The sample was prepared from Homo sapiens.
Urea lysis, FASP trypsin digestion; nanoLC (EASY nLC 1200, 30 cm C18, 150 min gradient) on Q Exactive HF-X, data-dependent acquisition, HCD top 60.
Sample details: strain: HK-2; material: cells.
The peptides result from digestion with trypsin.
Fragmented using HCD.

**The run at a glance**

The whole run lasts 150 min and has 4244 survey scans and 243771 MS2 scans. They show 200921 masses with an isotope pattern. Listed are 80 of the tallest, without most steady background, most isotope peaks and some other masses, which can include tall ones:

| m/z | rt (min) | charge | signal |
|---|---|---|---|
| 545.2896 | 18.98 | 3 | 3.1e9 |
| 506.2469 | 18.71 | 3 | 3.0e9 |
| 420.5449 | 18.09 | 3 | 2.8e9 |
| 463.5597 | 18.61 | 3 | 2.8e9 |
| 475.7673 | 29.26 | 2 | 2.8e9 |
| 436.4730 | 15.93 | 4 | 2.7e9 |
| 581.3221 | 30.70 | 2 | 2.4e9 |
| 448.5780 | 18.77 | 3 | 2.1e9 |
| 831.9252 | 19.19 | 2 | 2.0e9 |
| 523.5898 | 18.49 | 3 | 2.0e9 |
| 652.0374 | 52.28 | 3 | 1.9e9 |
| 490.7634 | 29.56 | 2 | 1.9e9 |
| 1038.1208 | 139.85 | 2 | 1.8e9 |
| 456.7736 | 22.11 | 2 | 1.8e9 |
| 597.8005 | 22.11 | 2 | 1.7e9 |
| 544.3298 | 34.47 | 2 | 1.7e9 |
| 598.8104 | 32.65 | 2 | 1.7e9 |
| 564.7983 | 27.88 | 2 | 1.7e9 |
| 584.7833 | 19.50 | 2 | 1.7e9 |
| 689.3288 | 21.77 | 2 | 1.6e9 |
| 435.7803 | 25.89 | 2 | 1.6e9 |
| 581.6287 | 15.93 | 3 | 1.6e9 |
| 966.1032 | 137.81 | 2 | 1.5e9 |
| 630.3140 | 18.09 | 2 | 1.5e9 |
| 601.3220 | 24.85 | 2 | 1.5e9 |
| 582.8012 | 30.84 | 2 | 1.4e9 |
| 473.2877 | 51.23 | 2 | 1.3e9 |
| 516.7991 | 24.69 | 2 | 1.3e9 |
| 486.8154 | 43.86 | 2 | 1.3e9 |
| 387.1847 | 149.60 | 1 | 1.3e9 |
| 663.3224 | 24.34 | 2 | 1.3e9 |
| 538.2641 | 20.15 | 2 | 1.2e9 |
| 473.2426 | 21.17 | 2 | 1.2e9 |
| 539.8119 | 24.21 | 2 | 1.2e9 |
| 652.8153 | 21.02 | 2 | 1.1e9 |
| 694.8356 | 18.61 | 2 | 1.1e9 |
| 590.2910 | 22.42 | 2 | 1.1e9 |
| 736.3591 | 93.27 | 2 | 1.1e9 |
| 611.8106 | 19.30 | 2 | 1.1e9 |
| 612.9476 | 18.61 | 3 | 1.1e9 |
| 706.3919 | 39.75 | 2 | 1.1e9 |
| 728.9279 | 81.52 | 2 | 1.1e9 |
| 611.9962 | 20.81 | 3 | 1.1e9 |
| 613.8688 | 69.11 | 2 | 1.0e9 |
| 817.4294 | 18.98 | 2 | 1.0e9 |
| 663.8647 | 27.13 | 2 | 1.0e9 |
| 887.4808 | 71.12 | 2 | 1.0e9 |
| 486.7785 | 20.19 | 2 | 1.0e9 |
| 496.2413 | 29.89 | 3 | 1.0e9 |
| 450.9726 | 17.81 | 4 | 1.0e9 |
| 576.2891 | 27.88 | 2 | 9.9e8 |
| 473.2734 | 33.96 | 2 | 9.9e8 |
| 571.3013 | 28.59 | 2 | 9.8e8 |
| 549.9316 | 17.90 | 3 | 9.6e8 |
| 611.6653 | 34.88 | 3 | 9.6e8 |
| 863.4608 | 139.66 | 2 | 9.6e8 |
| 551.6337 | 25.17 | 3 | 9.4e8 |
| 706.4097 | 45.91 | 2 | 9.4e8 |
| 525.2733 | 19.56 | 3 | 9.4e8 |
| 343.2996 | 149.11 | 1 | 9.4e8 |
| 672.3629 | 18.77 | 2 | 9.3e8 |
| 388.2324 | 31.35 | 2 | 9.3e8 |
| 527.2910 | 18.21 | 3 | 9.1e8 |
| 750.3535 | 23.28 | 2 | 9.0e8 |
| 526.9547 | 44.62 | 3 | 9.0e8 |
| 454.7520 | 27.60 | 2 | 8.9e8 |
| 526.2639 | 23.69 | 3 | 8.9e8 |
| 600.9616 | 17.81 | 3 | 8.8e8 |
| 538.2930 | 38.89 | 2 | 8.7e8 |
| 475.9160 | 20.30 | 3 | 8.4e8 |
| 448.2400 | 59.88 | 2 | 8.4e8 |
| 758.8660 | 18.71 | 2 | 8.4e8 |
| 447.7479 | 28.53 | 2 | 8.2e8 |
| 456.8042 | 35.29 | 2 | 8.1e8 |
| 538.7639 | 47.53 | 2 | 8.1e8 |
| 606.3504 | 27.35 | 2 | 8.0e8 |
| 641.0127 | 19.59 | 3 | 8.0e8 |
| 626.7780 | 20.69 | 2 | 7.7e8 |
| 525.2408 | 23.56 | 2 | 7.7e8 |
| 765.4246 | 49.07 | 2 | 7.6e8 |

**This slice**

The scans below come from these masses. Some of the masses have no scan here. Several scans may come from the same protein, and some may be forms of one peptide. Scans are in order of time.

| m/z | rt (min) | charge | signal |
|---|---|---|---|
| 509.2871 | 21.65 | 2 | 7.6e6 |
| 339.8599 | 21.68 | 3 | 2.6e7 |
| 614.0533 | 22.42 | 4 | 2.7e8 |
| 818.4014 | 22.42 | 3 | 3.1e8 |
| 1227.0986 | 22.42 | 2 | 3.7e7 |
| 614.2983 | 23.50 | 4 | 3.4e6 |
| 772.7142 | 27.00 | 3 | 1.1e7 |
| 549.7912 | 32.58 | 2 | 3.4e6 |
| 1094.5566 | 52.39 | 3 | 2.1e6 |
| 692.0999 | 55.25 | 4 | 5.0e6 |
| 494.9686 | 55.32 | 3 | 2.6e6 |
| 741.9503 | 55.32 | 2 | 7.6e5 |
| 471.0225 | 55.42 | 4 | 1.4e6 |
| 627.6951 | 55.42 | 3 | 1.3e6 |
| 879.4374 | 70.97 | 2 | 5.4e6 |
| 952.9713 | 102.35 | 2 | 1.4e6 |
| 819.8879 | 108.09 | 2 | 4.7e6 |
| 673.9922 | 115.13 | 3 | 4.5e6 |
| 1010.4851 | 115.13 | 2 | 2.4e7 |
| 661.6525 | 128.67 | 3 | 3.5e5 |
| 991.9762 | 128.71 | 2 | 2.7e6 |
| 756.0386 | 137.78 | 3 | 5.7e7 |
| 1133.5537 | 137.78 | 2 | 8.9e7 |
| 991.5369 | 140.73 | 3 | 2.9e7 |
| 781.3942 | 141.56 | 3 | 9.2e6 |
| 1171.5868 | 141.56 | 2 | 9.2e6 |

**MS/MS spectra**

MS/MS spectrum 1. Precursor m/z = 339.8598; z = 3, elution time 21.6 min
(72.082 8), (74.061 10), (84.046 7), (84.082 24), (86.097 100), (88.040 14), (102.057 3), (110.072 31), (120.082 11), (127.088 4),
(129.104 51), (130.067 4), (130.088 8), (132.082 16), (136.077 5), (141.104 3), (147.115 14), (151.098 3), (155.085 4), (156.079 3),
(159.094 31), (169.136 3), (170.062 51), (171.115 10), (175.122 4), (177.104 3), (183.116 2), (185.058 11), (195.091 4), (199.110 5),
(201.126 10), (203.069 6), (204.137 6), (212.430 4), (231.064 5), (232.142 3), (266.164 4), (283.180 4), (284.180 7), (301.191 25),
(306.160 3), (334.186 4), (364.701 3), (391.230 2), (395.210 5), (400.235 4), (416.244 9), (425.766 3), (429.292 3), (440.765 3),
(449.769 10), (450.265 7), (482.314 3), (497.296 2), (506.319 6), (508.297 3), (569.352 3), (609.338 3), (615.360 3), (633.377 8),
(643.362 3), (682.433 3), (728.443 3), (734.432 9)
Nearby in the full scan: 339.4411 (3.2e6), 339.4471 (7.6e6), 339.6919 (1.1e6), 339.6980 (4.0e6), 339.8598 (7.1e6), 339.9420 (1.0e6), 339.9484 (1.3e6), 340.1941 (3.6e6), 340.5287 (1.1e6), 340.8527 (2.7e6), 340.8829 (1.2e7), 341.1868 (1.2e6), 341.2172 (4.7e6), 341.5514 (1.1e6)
Assignment: WPTGFKPGK [secure, 99%]
From: Aldo-keto reductase family 1 member B1 (AKR1B1, P15121)
Ion assignments:
129.10 y1-H2O
159.09 W immonium
301.19 y3
84.08 K-NH3 immonium
147.12 y1
120.08 F immonium
74.06 y1++
734.43 y7
416.24 y8++
633.38 y6
130.09 y1-NH3
204.14 y2
334.19 precursor-NH3+++
283.18 y3-H2O
151.10 y3++
429.29 y4

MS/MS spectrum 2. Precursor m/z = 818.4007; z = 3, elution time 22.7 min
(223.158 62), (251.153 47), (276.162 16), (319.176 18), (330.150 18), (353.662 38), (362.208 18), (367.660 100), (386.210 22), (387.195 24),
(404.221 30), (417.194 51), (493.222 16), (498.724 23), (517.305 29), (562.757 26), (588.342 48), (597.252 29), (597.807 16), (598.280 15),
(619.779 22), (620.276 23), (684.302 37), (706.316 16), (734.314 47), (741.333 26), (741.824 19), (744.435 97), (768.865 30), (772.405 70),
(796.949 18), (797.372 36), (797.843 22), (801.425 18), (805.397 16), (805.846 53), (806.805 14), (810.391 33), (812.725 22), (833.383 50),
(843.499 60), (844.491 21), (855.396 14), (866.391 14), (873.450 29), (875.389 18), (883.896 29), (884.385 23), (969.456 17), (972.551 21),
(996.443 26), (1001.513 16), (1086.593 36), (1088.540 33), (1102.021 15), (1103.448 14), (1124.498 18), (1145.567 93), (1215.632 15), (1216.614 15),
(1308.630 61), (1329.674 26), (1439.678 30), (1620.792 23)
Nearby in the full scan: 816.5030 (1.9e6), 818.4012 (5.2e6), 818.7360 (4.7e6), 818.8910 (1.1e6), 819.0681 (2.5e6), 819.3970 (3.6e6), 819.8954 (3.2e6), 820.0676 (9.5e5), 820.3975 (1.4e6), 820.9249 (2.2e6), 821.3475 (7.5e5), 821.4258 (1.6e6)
Assignment: HIDC(cam)AHVYQNENEVGVAIQEK [secure, 99%]
From: Aldo-keto reductase family 1 member B1 (AKR1B1, P15121)
Ion assignments:
367.66 b6++
744.44 y7
223.16 a2
843.50 y8
805.85 b13++
417.19 b7++
833.38 b7
588.34 y5
734.31 b6
251.15 b2
684.30 b11++
1086.59 y10
404.22 y3
597.25 b5
883.90 b15++
517.31 y4
741.33 b12++
1329.67 y12
996.44 b8
562.76 b9++
387.20 y3-NH3
498.72 b8++
1620.79 y14
620.28 b10++ isotope
812.73 precursor-NH3+++
386.21 y3-H2O
619.78 b10++
972.55 y9
1124.50 b9
875.39 b15-NH3++
276.16 y2
706.32 a6
1102.02 y19++
1215.63 y11

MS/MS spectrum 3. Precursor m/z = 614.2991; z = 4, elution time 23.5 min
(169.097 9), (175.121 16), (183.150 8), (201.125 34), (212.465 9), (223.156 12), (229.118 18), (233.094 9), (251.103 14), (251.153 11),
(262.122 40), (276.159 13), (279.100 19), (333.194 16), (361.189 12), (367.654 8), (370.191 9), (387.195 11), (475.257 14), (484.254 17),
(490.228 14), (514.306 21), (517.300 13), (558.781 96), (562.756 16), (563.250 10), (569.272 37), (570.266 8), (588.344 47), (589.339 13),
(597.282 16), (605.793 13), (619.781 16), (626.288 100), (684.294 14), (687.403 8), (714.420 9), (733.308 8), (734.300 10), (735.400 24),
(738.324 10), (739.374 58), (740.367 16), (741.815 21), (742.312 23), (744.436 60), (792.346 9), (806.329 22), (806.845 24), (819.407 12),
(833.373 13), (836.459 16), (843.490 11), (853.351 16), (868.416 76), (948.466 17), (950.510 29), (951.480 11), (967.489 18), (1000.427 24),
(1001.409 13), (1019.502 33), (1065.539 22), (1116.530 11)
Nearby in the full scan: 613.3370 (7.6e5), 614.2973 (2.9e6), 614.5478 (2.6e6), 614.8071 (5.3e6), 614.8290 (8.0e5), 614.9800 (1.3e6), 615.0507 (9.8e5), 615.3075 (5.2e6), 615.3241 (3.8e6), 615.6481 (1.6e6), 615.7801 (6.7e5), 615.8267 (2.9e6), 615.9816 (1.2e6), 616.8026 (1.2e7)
Relative to scan 2, the neutral mass is about 0.99 Da heavier. Shared peaks include scan 2's b9++, b10++, b11++, y2, y4, y5, y7 and y8. Shifted by that mass, divided by the ion's charge: scan 2's b12++ to 741.82, b13++ to 806.33.
Assignment: HIDC(cam)AHVYQNEN(deam)EVGVAIQEK [probable, 95%]
From: Aldo-keto reductase family 1 member B1 (AKR1B1, P15121)
Ion assignments:
744.44 y7
588.34 y5
742.31 b12++ isotope
806.33 b13++
741.82 b12++
562.76 b9++
619.78 b10++
684.29 b11++
276.16 y2
833.37 b7
517.30 y4
223.16 a2
843.49 y8
251.15 b2
734.30 b6
367.65 b6++
733.31 b12-NH3++
687.40 y6

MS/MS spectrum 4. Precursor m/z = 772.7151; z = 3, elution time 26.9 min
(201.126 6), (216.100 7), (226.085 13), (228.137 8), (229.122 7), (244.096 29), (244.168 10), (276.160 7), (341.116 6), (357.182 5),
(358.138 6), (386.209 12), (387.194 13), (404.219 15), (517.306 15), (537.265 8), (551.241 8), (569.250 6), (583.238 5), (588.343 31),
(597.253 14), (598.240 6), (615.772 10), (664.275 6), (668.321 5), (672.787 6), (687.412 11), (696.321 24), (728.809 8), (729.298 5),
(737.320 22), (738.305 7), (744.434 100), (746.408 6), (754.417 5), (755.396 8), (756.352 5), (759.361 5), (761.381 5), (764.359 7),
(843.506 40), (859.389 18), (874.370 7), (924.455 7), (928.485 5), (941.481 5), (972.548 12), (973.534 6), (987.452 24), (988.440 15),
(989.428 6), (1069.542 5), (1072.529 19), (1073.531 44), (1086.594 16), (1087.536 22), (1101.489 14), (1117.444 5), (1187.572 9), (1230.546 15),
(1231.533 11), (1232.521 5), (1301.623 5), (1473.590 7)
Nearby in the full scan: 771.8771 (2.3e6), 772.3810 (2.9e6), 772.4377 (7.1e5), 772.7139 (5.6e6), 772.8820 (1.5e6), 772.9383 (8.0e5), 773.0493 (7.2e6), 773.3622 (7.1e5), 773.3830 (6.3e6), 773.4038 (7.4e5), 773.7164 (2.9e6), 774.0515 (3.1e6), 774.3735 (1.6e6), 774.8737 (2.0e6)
Against scan 2, the neutral mass is about 137.06 Da lighter. Recurring here: that scan's y2, y3, y4, y5, y7, y8, y9 and y10. Shifted by that mass, divided by the ion's charge: that scan's b6 to 597.25 (b5 here), b7 to 696.32 (b6 here), b8 to 859.39 (b7 here), b9 to 987.45 (b8 here), b11++ to 615.77 (b10++ here).
Assignment: IDC(cam)AHVYQNENEVGVAIQEK [secure, 99%]
From: Aldo-keto reductase family 1 member B1 (AKR1B1, P15121)
Ion assignments:
744.43 y7
843.51 y8
588.34 y5
244.10 NE internal
696.32 b6
987.45 b8
737.32 b12++
859.39 b7
1086.59 y10
1230.55 b10
517.31 y4
404.22 y3
1101.49 b9
597.25 b5
387.19 y3-NH3
226.09 NE-H2O internal
972.55 y9
386.21 y3-H2O
687.41 y6
615.77 b10++
228.14 GVA internal
728.81 b12-NH3++
229.12 b2
276.16 y2
216.10 NE-CO internal
201.13 a2
358.14 NEN internal
672.79 b11++
664.28 b11-NH3++

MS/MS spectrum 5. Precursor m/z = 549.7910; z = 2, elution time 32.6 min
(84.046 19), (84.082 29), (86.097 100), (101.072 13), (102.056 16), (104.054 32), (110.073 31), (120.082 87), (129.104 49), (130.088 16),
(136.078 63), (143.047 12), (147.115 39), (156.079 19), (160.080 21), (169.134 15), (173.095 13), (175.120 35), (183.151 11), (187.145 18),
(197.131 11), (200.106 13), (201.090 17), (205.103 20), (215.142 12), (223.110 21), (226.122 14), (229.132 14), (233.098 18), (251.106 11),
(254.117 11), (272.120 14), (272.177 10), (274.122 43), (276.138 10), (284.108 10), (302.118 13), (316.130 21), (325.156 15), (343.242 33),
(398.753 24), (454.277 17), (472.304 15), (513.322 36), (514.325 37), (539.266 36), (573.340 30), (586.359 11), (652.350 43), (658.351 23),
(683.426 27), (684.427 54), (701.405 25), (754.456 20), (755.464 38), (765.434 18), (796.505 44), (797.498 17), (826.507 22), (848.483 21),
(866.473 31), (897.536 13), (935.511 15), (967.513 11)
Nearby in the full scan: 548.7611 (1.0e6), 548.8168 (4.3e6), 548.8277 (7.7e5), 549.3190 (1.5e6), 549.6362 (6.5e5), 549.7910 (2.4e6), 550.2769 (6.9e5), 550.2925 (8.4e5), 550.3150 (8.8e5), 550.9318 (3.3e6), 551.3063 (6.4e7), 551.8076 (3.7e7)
Assignment: MTTLLSYNR [secure, 99%]
From: Aldo-keto reductase family 1 member B1 (AKR1B1, P15121)
Ion assignments:
86.10 L/I immonium
136.08 Y immonium
652.35 y5
539.27 y4
175.12 y1
104.05 M immonium
866.47 y7
848.48 y7-H2O
316.13 b3-H2O
205.10 a2
765.43 y6
233.10 b2
967.51 y8

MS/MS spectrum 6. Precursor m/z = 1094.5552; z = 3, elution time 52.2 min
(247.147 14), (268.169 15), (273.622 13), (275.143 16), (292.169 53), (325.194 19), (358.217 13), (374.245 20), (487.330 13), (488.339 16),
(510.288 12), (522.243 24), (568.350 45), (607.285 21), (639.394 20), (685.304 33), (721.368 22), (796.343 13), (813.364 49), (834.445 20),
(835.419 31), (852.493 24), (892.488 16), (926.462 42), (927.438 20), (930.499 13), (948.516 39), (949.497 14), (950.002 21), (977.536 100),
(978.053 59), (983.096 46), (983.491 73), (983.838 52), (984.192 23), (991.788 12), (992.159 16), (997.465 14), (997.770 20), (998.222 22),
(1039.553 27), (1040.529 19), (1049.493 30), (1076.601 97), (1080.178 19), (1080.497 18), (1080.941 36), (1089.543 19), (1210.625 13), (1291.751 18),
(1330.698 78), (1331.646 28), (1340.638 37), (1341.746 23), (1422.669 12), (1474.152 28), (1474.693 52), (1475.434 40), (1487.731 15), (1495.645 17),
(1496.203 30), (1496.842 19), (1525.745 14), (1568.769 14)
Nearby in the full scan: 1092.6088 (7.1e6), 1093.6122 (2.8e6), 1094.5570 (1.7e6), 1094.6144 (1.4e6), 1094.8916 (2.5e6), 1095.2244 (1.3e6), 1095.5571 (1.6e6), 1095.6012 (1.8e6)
Assignment: YKPAVNQIEC(cam)HPYLTQEK(carb)LIQYC(cam)QSK [outside chance, 30%]; other [favoured, 70%]
From: Aldo-keto reductase family 1 member B1 (AKR1B1, P15121), if the peptide is right
Ion assignments:
292.17 b2
813.36 y6
926.46 y7
1340.64 b11
685.30 y5
1039.55 y8
522.24 y4
275.14 b2-NH3
1568.77 y12
796.34 y6-NH3
1210.63 y9

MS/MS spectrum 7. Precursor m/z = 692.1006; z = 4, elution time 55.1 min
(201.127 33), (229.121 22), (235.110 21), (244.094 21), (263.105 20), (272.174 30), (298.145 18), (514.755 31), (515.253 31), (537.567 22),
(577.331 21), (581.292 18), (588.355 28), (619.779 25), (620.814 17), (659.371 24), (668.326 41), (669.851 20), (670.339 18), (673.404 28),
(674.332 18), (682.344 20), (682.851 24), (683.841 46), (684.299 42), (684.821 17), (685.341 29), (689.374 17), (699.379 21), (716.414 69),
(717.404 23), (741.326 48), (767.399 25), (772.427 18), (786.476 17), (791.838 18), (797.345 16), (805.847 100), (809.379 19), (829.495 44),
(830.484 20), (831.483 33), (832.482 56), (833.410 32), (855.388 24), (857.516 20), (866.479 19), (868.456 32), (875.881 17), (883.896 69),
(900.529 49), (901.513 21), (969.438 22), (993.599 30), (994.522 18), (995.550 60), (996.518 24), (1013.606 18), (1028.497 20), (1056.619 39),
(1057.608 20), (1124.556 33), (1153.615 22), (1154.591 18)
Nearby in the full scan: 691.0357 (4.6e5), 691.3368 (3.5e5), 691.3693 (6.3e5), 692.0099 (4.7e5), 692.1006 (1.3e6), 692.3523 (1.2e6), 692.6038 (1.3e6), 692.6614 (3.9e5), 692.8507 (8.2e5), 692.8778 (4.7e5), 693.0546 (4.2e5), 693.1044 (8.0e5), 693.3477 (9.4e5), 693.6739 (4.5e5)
Assignment: HIDC(cam)AHVYQNENEVGVAIQEK(carb)LR [uncertain, 40%]; other [uncertain, 60%]
From: Aldo-keto reductase family 1 member B1 (AKR1B1, P15121), if the peptide is right
Ion assignments:
805.85 b13++
716.41 y5
883.90 b15++
900.53 y7
741.33 b12++
829.50 y6
684.30 b11++
1056.62 y9
588.36 y4
619.78 b10++
855.39 b14++
537.57 b13+++
699.38 y5-NH3
797.35 b13-NH3++

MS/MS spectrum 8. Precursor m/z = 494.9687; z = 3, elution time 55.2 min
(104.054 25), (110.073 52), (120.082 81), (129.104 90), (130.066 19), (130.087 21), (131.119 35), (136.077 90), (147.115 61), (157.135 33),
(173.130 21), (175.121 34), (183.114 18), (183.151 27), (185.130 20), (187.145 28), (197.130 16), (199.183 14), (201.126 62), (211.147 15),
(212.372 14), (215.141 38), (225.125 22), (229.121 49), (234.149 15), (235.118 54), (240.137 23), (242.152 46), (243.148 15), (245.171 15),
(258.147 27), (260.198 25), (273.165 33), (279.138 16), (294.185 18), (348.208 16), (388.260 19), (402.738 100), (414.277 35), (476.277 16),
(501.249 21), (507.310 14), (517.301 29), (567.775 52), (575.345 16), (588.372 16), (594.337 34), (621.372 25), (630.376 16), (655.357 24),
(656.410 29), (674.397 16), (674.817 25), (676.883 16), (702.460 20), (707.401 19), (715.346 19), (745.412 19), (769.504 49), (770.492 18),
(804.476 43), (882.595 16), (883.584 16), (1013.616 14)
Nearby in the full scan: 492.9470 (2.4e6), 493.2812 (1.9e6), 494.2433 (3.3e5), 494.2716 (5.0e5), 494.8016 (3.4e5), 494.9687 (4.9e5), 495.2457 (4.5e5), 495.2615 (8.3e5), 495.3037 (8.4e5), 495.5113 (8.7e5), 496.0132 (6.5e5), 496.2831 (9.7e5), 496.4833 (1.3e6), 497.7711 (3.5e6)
Assignment: LQVEMILNKPGLK [secure, 99%]
From: Aldo-keto reductase family 1 member B1 (AKR1B1, P15121)
Ion assignments:
129.10 y1-H2O
147.12 y1
769.50 y7
242.15 b2
414.28 y4
656.41 y6
104.05 M immonium
621.37 y11++
260.20 y2
225.13 b2-NH3
130.09 y1-NH3
676.88 y12-NH3++
882.60 y8
1013.62 y9
507.31 y9++

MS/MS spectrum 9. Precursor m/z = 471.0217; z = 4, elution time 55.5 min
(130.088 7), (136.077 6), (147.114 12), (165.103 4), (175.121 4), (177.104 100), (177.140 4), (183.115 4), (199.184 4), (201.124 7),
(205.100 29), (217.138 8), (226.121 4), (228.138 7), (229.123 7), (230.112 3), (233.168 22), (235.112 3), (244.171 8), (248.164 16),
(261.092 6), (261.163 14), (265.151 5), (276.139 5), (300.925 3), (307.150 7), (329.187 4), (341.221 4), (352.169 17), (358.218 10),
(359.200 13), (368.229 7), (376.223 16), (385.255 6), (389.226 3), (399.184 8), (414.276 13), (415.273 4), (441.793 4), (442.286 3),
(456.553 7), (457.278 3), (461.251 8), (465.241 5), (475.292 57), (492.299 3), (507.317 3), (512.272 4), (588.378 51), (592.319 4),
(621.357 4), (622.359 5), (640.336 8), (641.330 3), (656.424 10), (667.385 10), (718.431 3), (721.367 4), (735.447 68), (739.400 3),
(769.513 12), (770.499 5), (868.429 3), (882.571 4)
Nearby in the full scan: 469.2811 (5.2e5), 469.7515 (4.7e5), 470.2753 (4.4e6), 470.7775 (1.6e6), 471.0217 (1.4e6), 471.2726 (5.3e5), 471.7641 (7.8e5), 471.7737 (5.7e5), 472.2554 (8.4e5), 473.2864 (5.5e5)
Relative to scan 8, this peptide measures about 398.17 Da heavier. The peaks in common include scan 8's y1, y4, y6, y7, y9++ and y11++. Shifted by that mass: scan 8's b2 to 640.34 (b5 here).
Assignment: FNHLQVEMILNKPGLK [probable, 90%]
From: Aldo-keto reductase family 1 member B1 (AKR1B1, P15121)
Ion assignments:
414.28 y4
769.51 y7
147.11 y1
656.42 y6
640.34 b5
399.18 b3
130.09 y1-NH3
385.26 y7++
882.57 y8
621.36 y11++
512.27 b4
721.37 b6-H2O
441.79 y8++
507.32 y9++
739.40 b6
868.43 b7
457.28 y12+++

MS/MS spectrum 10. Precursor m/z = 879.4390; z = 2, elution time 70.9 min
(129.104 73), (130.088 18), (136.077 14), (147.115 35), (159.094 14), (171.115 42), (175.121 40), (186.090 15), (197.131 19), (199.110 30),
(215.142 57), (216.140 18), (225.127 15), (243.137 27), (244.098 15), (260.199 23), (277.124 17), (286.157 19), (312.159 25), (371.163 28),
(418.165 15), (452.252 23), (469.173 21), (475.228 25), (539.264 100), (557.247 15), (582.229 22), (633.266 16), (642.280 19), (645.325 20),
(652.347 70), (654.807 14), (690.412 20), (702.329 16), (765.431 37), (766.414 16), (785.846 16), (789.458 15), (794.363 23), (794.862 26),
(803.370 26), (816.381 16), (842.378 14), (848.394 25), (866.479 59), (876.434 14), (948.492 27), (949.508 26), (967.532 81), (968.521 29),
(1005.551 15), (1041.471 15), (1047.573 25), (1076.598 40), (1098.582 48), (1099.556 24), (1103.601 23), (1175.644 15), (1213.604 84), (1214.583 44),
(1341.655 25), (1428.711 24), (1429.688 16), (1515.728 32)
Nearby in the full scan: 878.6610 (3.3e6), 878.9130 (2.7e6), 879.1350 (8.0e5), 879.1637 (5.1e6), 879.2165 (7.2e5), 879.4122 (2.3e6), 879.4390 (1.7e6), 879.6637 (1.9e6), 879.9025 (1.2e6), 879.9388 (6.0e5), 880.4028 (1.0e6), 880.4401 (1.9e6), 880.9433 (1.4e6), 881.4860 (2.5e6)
Compared with scan 5, this peptide measures about 659.30 Da heavier. Recurring here: that scan's y1, y4, y5, y6, y7 and y8.
Assignment: ELSSQDMTTLLSYNR [secure, 99%]
From: Aldo-keto reductase family 1 member B1 (AKR1B1, P15121)
Ion assignments:
539.26 y4
1213.60 y10
967.53 y8
652.35 y5
866.48 y7
215.14 a2
1098.58 y9
175.12 y1
765.43 y6
1515.73 y13
243.14 b2
1341.66 y11
312.16 b3-H2O
1428.71 y12
642.28 b6-H2O
244.10 QD internal
418.17 SSQD internal
225.13 b2-H2O
136.08 Y immonium

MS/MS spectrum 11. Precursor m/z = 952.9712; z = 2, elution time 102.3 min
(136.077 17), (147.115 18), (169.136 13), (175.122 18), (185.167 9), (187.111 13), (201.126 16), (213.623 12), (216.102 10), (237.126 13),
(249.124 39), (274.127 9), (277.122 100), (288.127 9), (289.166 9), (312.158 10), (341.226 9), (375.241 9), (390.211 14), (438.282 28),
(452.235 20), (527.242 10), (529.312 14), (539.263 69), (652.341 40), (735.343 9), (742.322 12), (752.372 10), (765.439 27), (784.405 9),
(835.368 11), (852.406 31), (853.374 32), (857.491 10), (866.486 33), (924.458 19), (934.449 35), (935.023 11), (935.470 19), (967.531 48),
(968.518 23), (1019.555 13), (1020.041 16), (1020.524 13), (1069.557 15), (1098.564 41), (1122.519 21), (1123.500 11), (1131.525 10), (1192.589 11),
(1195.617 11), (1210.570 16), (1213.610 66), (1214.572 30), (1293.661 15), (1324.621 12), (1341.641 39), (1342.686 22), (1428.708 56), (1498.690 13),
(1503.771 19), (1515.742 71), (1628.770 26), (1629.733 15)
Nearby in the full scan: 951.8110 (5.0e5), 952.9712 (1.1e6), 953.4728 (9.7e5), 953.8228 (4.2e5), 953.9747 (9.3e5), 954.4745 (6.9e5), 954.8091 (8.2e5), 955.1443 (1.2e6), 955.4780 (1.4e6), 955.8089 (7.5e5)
Compared with scan 10, the neutral mass is about 147.06 Da heavier. Shared peaks include that scan's y6, y7, y8, y9, y10, y11, y12 and y13. Shifted by that mass: that scan's b2 to 390.21 (b3 here).
Assignment: FELSSQDMTTLLSYNR [secure, 99%]
From: Aldo-keto reductase family 1 member B1 (AKR1B1, P15121)
Ion assignments:
277.12 b2
1515.74 y13
539.26 y4
1213.61 y10
1428.71 y12
967.53 y8
1098.56 y9
652.34 y5
249.12 a2
1341.64 y11
866.49 y7
765.44 y6
1628.77 y14
452.24 y3
175.12 y1
136.08 Y immonium
201.13 LS internal
390.21 b3
1498.69 y13-NH3
1324.62 y11-NH3
216.10 SQ internal
289.17 y2

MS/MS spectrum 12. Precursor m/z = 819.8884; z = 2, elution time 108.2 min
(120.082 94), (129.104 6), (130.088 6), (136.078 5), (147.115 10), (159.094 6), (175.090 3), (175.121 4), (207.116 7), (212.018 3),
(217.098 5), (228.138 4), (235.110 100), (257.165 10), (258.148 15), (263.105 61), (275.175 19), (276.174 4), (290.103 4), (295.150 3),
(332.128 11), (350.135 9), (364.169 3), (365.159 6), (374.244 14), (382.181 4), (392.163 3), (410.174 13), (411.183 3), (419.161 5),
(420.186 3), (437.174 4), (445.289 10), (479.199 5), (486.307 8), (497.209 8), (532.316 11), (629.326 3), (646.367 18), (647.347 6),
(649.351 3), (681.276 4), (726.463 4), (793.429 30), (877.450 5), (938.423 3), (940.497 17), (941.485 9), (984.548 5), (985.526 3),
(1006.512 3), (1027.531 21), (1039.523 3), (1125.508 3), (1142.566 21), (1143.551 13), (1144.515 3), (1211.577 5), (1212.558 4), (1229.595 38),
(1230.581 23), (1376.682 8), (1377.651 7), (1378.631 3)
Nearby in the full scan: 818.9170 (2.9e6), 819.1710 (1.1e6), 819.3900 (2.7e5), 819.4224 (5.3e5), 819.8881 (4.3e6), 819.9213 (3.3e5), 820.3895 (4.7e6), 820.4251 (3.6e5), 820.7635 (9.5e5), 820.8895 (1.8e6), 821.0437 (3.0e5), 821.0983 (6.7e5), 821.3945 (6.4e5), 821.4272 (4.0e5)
Assignment: DFFSDSFFNSAVQK [secure, 99%]
From: Dolichyl-diphosphooligosaccharide--protein glycosyltransferase 48 kDa subunit (DDOST, P39656)
Ion assignments:
235.11 a2
120.08 F immonium
263.11 b2
1229.60 y11
793.43 y7
1027.53 y9
1142.57 y10
275.18 y2
940.50 y8
258.15 y2-NH3
374.24 y3
410.17 b3
532.32 y5
147.12 y1
257.17 y2-H2O
497.21 b4
129.10 y1-H2O
130.09 y1-NH3
479.20 b4-H2O
1211.58 y11-H2O
290.10 SDS internal
1212.56 y11-NH3
228.14 VQ internal
437.17 FSDS internal
382.18 a3
392.16 b3-H2O
295.15 FF internal

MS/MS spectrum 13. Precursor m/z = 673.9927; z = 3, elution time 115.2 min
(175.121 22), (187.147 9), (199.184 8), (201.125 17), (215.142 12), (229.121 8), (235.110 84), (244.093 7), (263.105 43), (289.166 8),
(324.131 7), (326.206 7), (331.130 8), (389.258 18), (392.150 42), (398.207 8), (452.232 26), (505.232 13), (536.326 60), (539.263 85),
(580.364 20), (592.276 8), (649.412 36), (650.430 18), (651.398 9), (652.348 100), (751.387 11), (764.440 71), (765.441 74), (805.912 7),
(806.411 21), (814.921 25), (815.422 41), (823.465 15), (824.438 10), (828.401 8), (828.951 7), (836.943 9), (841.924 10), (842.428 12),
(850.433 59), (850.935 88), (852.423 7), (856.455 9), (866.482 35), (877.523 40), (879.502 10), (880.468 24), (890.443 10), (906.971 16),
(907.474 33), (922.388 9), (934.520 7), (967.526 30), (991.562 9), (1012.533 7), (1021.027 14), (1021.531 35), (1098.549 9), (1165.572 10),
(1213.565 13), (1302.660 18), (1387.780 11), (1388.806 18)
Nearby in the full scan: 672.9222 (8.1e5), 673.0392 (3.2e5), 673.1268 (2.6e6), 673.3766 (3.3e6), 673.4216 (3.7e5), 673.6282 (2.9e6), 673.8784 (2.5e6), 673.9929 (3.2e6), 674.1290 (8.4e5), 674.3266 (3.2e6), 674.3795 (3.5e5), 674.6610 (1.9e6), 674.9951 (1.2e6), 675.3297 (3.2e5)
Relative to scan 11, the neutral mass is about 115.03 Da heavier. Recurring here: that scan's y1, y2, y3, y4, y5, y6, y7 and y8. Shifted by that mass: scan 11's b2 to 392.15 (b3 here), b3 to 505.23 (b4 here).
Assignment: DFELSSQDMTTLLSYNR [secure, 99%]
From: Aldo-keto reductase family 1 member B1 (AKR1B1, P15121)
Ion assignments:
652.35 y5
539.26 y4
235.11 a2
765.44 y6
263.11 b2
392.15 b3
866.48 y7
967.53 y8
452.23 y3
175.12 y1
505.23 b4
922.39 b8
289.17 y2
331.13 SQD internal
805.91 y14-H2O++

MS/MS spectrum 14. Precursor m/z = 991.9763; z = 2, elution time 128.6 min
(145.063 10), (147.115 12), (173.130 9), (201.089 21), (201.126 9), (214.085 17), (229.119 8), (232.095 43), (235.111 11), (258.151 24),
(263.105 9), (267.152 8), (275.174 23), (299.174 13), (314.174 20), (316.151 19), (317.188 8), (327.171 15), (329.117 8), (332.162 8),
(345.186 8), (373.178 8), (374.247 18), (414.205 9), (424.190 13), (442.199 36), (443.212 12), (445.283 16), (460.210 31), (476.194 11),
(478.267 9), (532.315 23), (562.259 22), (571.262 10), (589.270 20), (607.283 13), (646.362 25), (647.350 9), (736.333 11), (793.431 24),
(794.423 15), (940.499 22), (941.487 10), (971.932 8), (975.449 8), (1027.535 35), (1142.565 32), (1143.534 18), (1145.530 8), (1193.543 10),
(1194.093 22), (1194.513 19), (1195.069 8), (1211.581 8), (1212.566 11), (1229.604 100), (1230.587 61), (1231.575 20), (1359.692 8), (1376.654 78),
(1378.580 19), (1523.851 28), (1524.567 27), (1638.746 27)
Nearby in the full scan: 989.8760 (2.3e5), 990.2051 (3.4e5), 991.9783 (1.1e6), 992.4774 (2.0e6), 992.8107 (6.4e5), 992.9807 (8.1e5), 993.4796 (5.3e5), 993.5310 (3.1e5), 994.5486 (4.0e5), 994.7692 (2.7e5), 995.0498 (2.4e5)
Compared with scan 12, the neutral mass is about 344.18 Da heavier. The peaks in common include that scan's y2, y3, y5, y7, y8, y9, y10 and y11. Moved by the same mass: that scan's b2 to 607.28 (b6 here).
Assignment: SGSLDFFSDSFFNSAVQK [secure, 99%]
From: Dolichyl-diphosphooligosaccharide--protein glycosyltransferase 48 kDa subunit (DDOST, P39656)
Ion assignments:
1229.60 y11
1376.65 y12
232.10 b3
442.20 b5-H2O
1027.54 y9
1142.57 y10
460.21 b5
1638.75 y14
646.36 y6
793.43 y7
258.15 y2-NH3
275.17 y2
532.32 y5
940.50 y8
589.27 b6-H2O
374.25 y3
214.09 b3-H2O
445.28 y4
327.17 b4-H2O
607.28 b6
299.17 AVQ internal
147.12 y1
736.33 b7-H2O
235.11 FS internal
1212.57 y11-NH3
145.06 b2
263.11 DF internal
173.13 SL-CO internal
201.13 SL internal
229.12 LD internal
345.19 b4
373.18 GSLD internal
1211.58 y11-H2O
317.19 a4

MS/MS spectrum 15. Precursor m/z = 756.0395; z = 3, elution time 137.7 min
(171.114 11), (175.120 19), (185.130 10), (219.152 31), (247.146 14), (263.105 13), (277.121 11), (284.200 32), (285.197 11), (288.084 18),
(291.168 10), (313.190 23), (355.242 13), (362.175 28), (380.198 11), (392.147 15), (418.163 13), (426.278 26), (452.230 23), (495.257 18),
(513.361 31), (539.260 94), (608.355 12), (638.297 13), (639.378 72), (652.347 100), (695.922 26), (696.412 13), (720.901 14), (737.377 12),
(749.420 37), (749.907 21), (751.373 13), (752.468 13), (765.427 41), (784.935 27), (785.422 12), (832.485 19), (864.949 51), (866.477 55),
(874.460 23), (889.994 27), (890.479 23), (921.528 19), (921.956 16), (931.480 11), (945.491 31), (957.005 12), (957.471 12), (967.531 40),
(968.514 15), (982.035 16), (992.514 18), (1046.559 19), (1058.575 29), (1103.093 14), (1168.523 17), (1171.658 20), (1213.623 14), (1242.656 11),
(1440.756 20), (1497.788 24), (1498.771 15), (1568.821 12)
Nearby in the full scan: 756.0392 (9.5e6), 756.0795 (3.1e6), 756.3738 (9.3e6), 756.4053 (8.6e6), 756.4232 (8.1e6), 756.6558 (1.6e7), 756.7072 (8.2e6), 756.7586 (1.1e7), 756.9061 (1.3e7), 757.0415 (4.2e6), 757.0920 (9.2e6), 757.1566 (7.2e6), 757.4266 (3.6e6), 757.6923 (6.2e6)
Against scan 13, this peptide measures about 246.14 Da heavier. Recurring here: that scan's y1, y3, y4, y5, y6, y7 and y8. Shifted by that mass: that scan's b3 to 638.30 (b5 here), b4 to 751.37 (b6 here), b8 to 1168.52 (b10 here).
Assignment: VFDFELSSQDMTTLLSYNR [secure, 99%]
From: Aldo-keto reductase family 1 member B1 (AKR1B1, P15121)
Ion assignments:
652.35 y5
539.26 y4
866.48 y7
765.43 y6
967.53 y8
219.15 a2
362.18 b3
452.23 y3
175.12 y1
1168.52 b10
392.15 DFE internal
247.15 b2
751.37 b6
638.30 b5
418.16 SSQD internal
Probably mixed in: GLIAAIC(cam)AGPTALLAHEIGFGSK, charge 3, m/z 756.42; its peaks: b2 171.11, b3 284.20, y3 291.17, y5 495.26, y9 945.49, y10 1058.58, y11 1171.66

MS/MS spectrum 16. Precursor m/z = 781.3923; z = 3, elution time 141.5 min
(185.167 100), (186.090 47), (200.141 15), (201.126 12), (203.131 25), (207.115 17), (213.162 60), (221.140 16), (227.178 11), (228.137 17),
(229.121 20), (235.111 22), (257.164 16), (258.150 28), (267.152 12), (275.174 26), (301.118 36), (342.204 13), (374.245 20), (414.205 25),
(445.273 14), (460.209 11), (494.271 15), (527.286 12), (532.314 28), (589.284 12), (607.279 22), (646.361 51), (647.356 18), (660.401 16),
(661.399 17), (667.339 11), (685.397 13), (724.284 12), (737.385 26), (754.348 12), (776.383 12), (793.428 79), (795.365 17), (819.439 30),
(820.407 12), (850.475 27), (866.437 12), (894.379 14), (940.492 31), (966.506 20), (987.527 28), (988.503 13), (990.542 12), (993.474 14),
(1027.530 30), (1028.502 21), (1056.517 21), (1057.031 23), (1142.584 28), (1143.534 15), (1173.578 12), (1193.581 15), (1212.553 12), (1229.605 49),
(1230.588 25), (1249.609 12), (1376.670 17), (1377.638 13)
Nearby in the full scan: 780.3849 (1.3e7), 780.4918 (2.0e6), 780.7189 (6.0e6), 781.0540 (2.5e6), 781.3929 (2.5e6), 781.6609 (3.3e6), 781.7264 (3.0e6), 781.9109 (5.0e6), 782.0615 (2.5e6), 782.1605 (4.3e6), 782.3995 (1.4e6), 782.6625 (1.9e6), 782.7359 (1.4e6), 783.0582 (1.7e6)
Compared with scan 14, the neutral mass is about 359.22 Da heavier. Shared peaks include that scan's y3, y5, y6, y7, y8, y9, y11 and y12. Moved by the same mass: that scan's b5 to 819.44 (b8 here), b6 to 966.51 (b9 here).
Assignment: VIFSGSLDFFSDSFFNSAVQK [secure, 99%]
From: Dolichyl-diphosphooligosaccharide--protein glycosyltransferase 48 kDa subunit (DDOST, P39656)
Ion assignments:
185.17 a2
793.43 y7
213.16 b2
646.36 y6
1229.61 y11
940.49 y8
819.44 b8
1027.53 y9
532.31 y5
258.15 y2-NH3
275.17 y2
1056.52 y19-H2O++
374.25 y3
966.51 b9
1376.67 y12
257.16 y2-H2O
1212.55 y11-NH3

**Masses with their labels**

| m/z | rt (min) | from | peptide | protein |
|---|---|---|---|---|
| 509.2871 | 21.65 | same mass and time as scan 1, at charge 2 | WPTGFKPGK | AKR1B1 |
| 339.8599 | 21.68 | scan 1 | WPTGFKPGK | AKR1B1 |
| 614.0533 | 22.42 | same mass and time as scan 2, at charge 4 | HIDC(cam)AHVYQNENEVGVAIQEK | AKR1B1 |
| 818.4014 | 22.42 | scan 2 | HIDC(cam)AHVYQNENEVGVAIQEK | AKR1B1 |
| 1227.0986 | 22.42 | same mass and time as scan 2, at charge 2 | HIDC(cam)AHVYQNENEVGVAIQEK | AKR1B1 |
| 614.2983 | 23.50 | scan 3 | HIDC(cam)AHVYQNEN(deam)EVGVAIQEK | AKR1B1 |
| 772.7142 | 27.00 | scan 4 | IDC(cam)AHVYQNENEVGVAIQEK | AKR1B1 |
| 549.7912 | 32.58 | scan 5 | MTTLLSYNR | AKR1B1 |
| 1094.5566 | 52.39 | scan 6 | YKPAVNQIEC(cam)HPYLTQEK(carb)LIQYC(cam)QSK (only a guess) | AKR1B1, if the peptide is right |
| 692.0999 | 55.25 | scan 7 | HIDC(cam)AHVYQNENEVGVAIQEK(carb)LR (only a guess) | AKR1B1, if the peptide is right |
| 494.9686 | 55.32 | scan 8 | LQVEMILNKPGLK | AKR1B1 |
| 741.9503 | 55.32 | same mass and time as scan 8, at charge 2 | LQVEMILNKPGLK | AKR1B1 |
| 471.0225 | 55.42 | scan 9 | FNHLQVEMILNKPGLK | AKR1B1 |
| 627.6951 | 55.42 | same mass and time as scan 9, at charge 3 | FNHLQVEMILNKPGLK | AKR1B1 |
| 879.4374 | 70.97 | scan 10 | ELSSQDMTTLLSYNR | AKR1B1 |
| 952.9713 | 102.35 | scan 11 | FELSSQDMTTLLSYNR | AKR1B1 |
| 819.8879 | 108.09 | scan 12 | DFFSDSFFNSAVQK | DDOST |
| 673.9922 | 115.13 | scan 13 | DFELSSQDMTTLLSYNR | AKR1B1 |
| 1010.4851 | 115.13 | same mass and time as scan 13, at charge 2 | DFELSSQDMTTLLSYNR | AKR1B1 |
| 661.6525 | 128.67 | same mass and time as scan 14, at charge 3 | SGSLDFFSDSFFNSAVQK | DDOST |
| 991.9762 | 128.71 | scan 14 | SGSLDFFSDSFFNSAVQK | DDOST |
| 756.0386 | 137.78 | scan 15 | VFDFELSSQDMTTLLSYNR | AKR1B1 |
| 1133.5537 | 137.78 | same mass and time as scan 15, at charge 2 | VFDFELSSQDMTTLLSYNR | AKR1B1 |
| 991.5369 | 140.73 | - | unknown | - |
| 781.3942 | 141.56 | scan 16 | VIFSGSLDFFSDSFFNSAVQK | DDOST |
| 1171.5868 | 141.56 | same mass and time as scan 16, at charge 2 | VIFSGSLDFFSDSFFNSAVQK | DDOST |

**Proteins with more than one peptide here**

- Scans 1, 2, 3, 4, 5, 8, 9, 10, 11, 13 and 15: 10 peptides of Aldo-keto reductase family 1 member B1 (AKR1B1, P15121). These scans cover residues 42-62, 112-120, 162-177 and 276-294 of its 316 residues. Scans 6 and 7 may belong here too.
- Scans 12, 14 and 16: 3 peptides of Dolichyl-diphosphooligosaccharide--protein glycosyltransferase 48 kDa subunit (DDOST, P39656). These scans cover residues 255-275 of its 456 residues.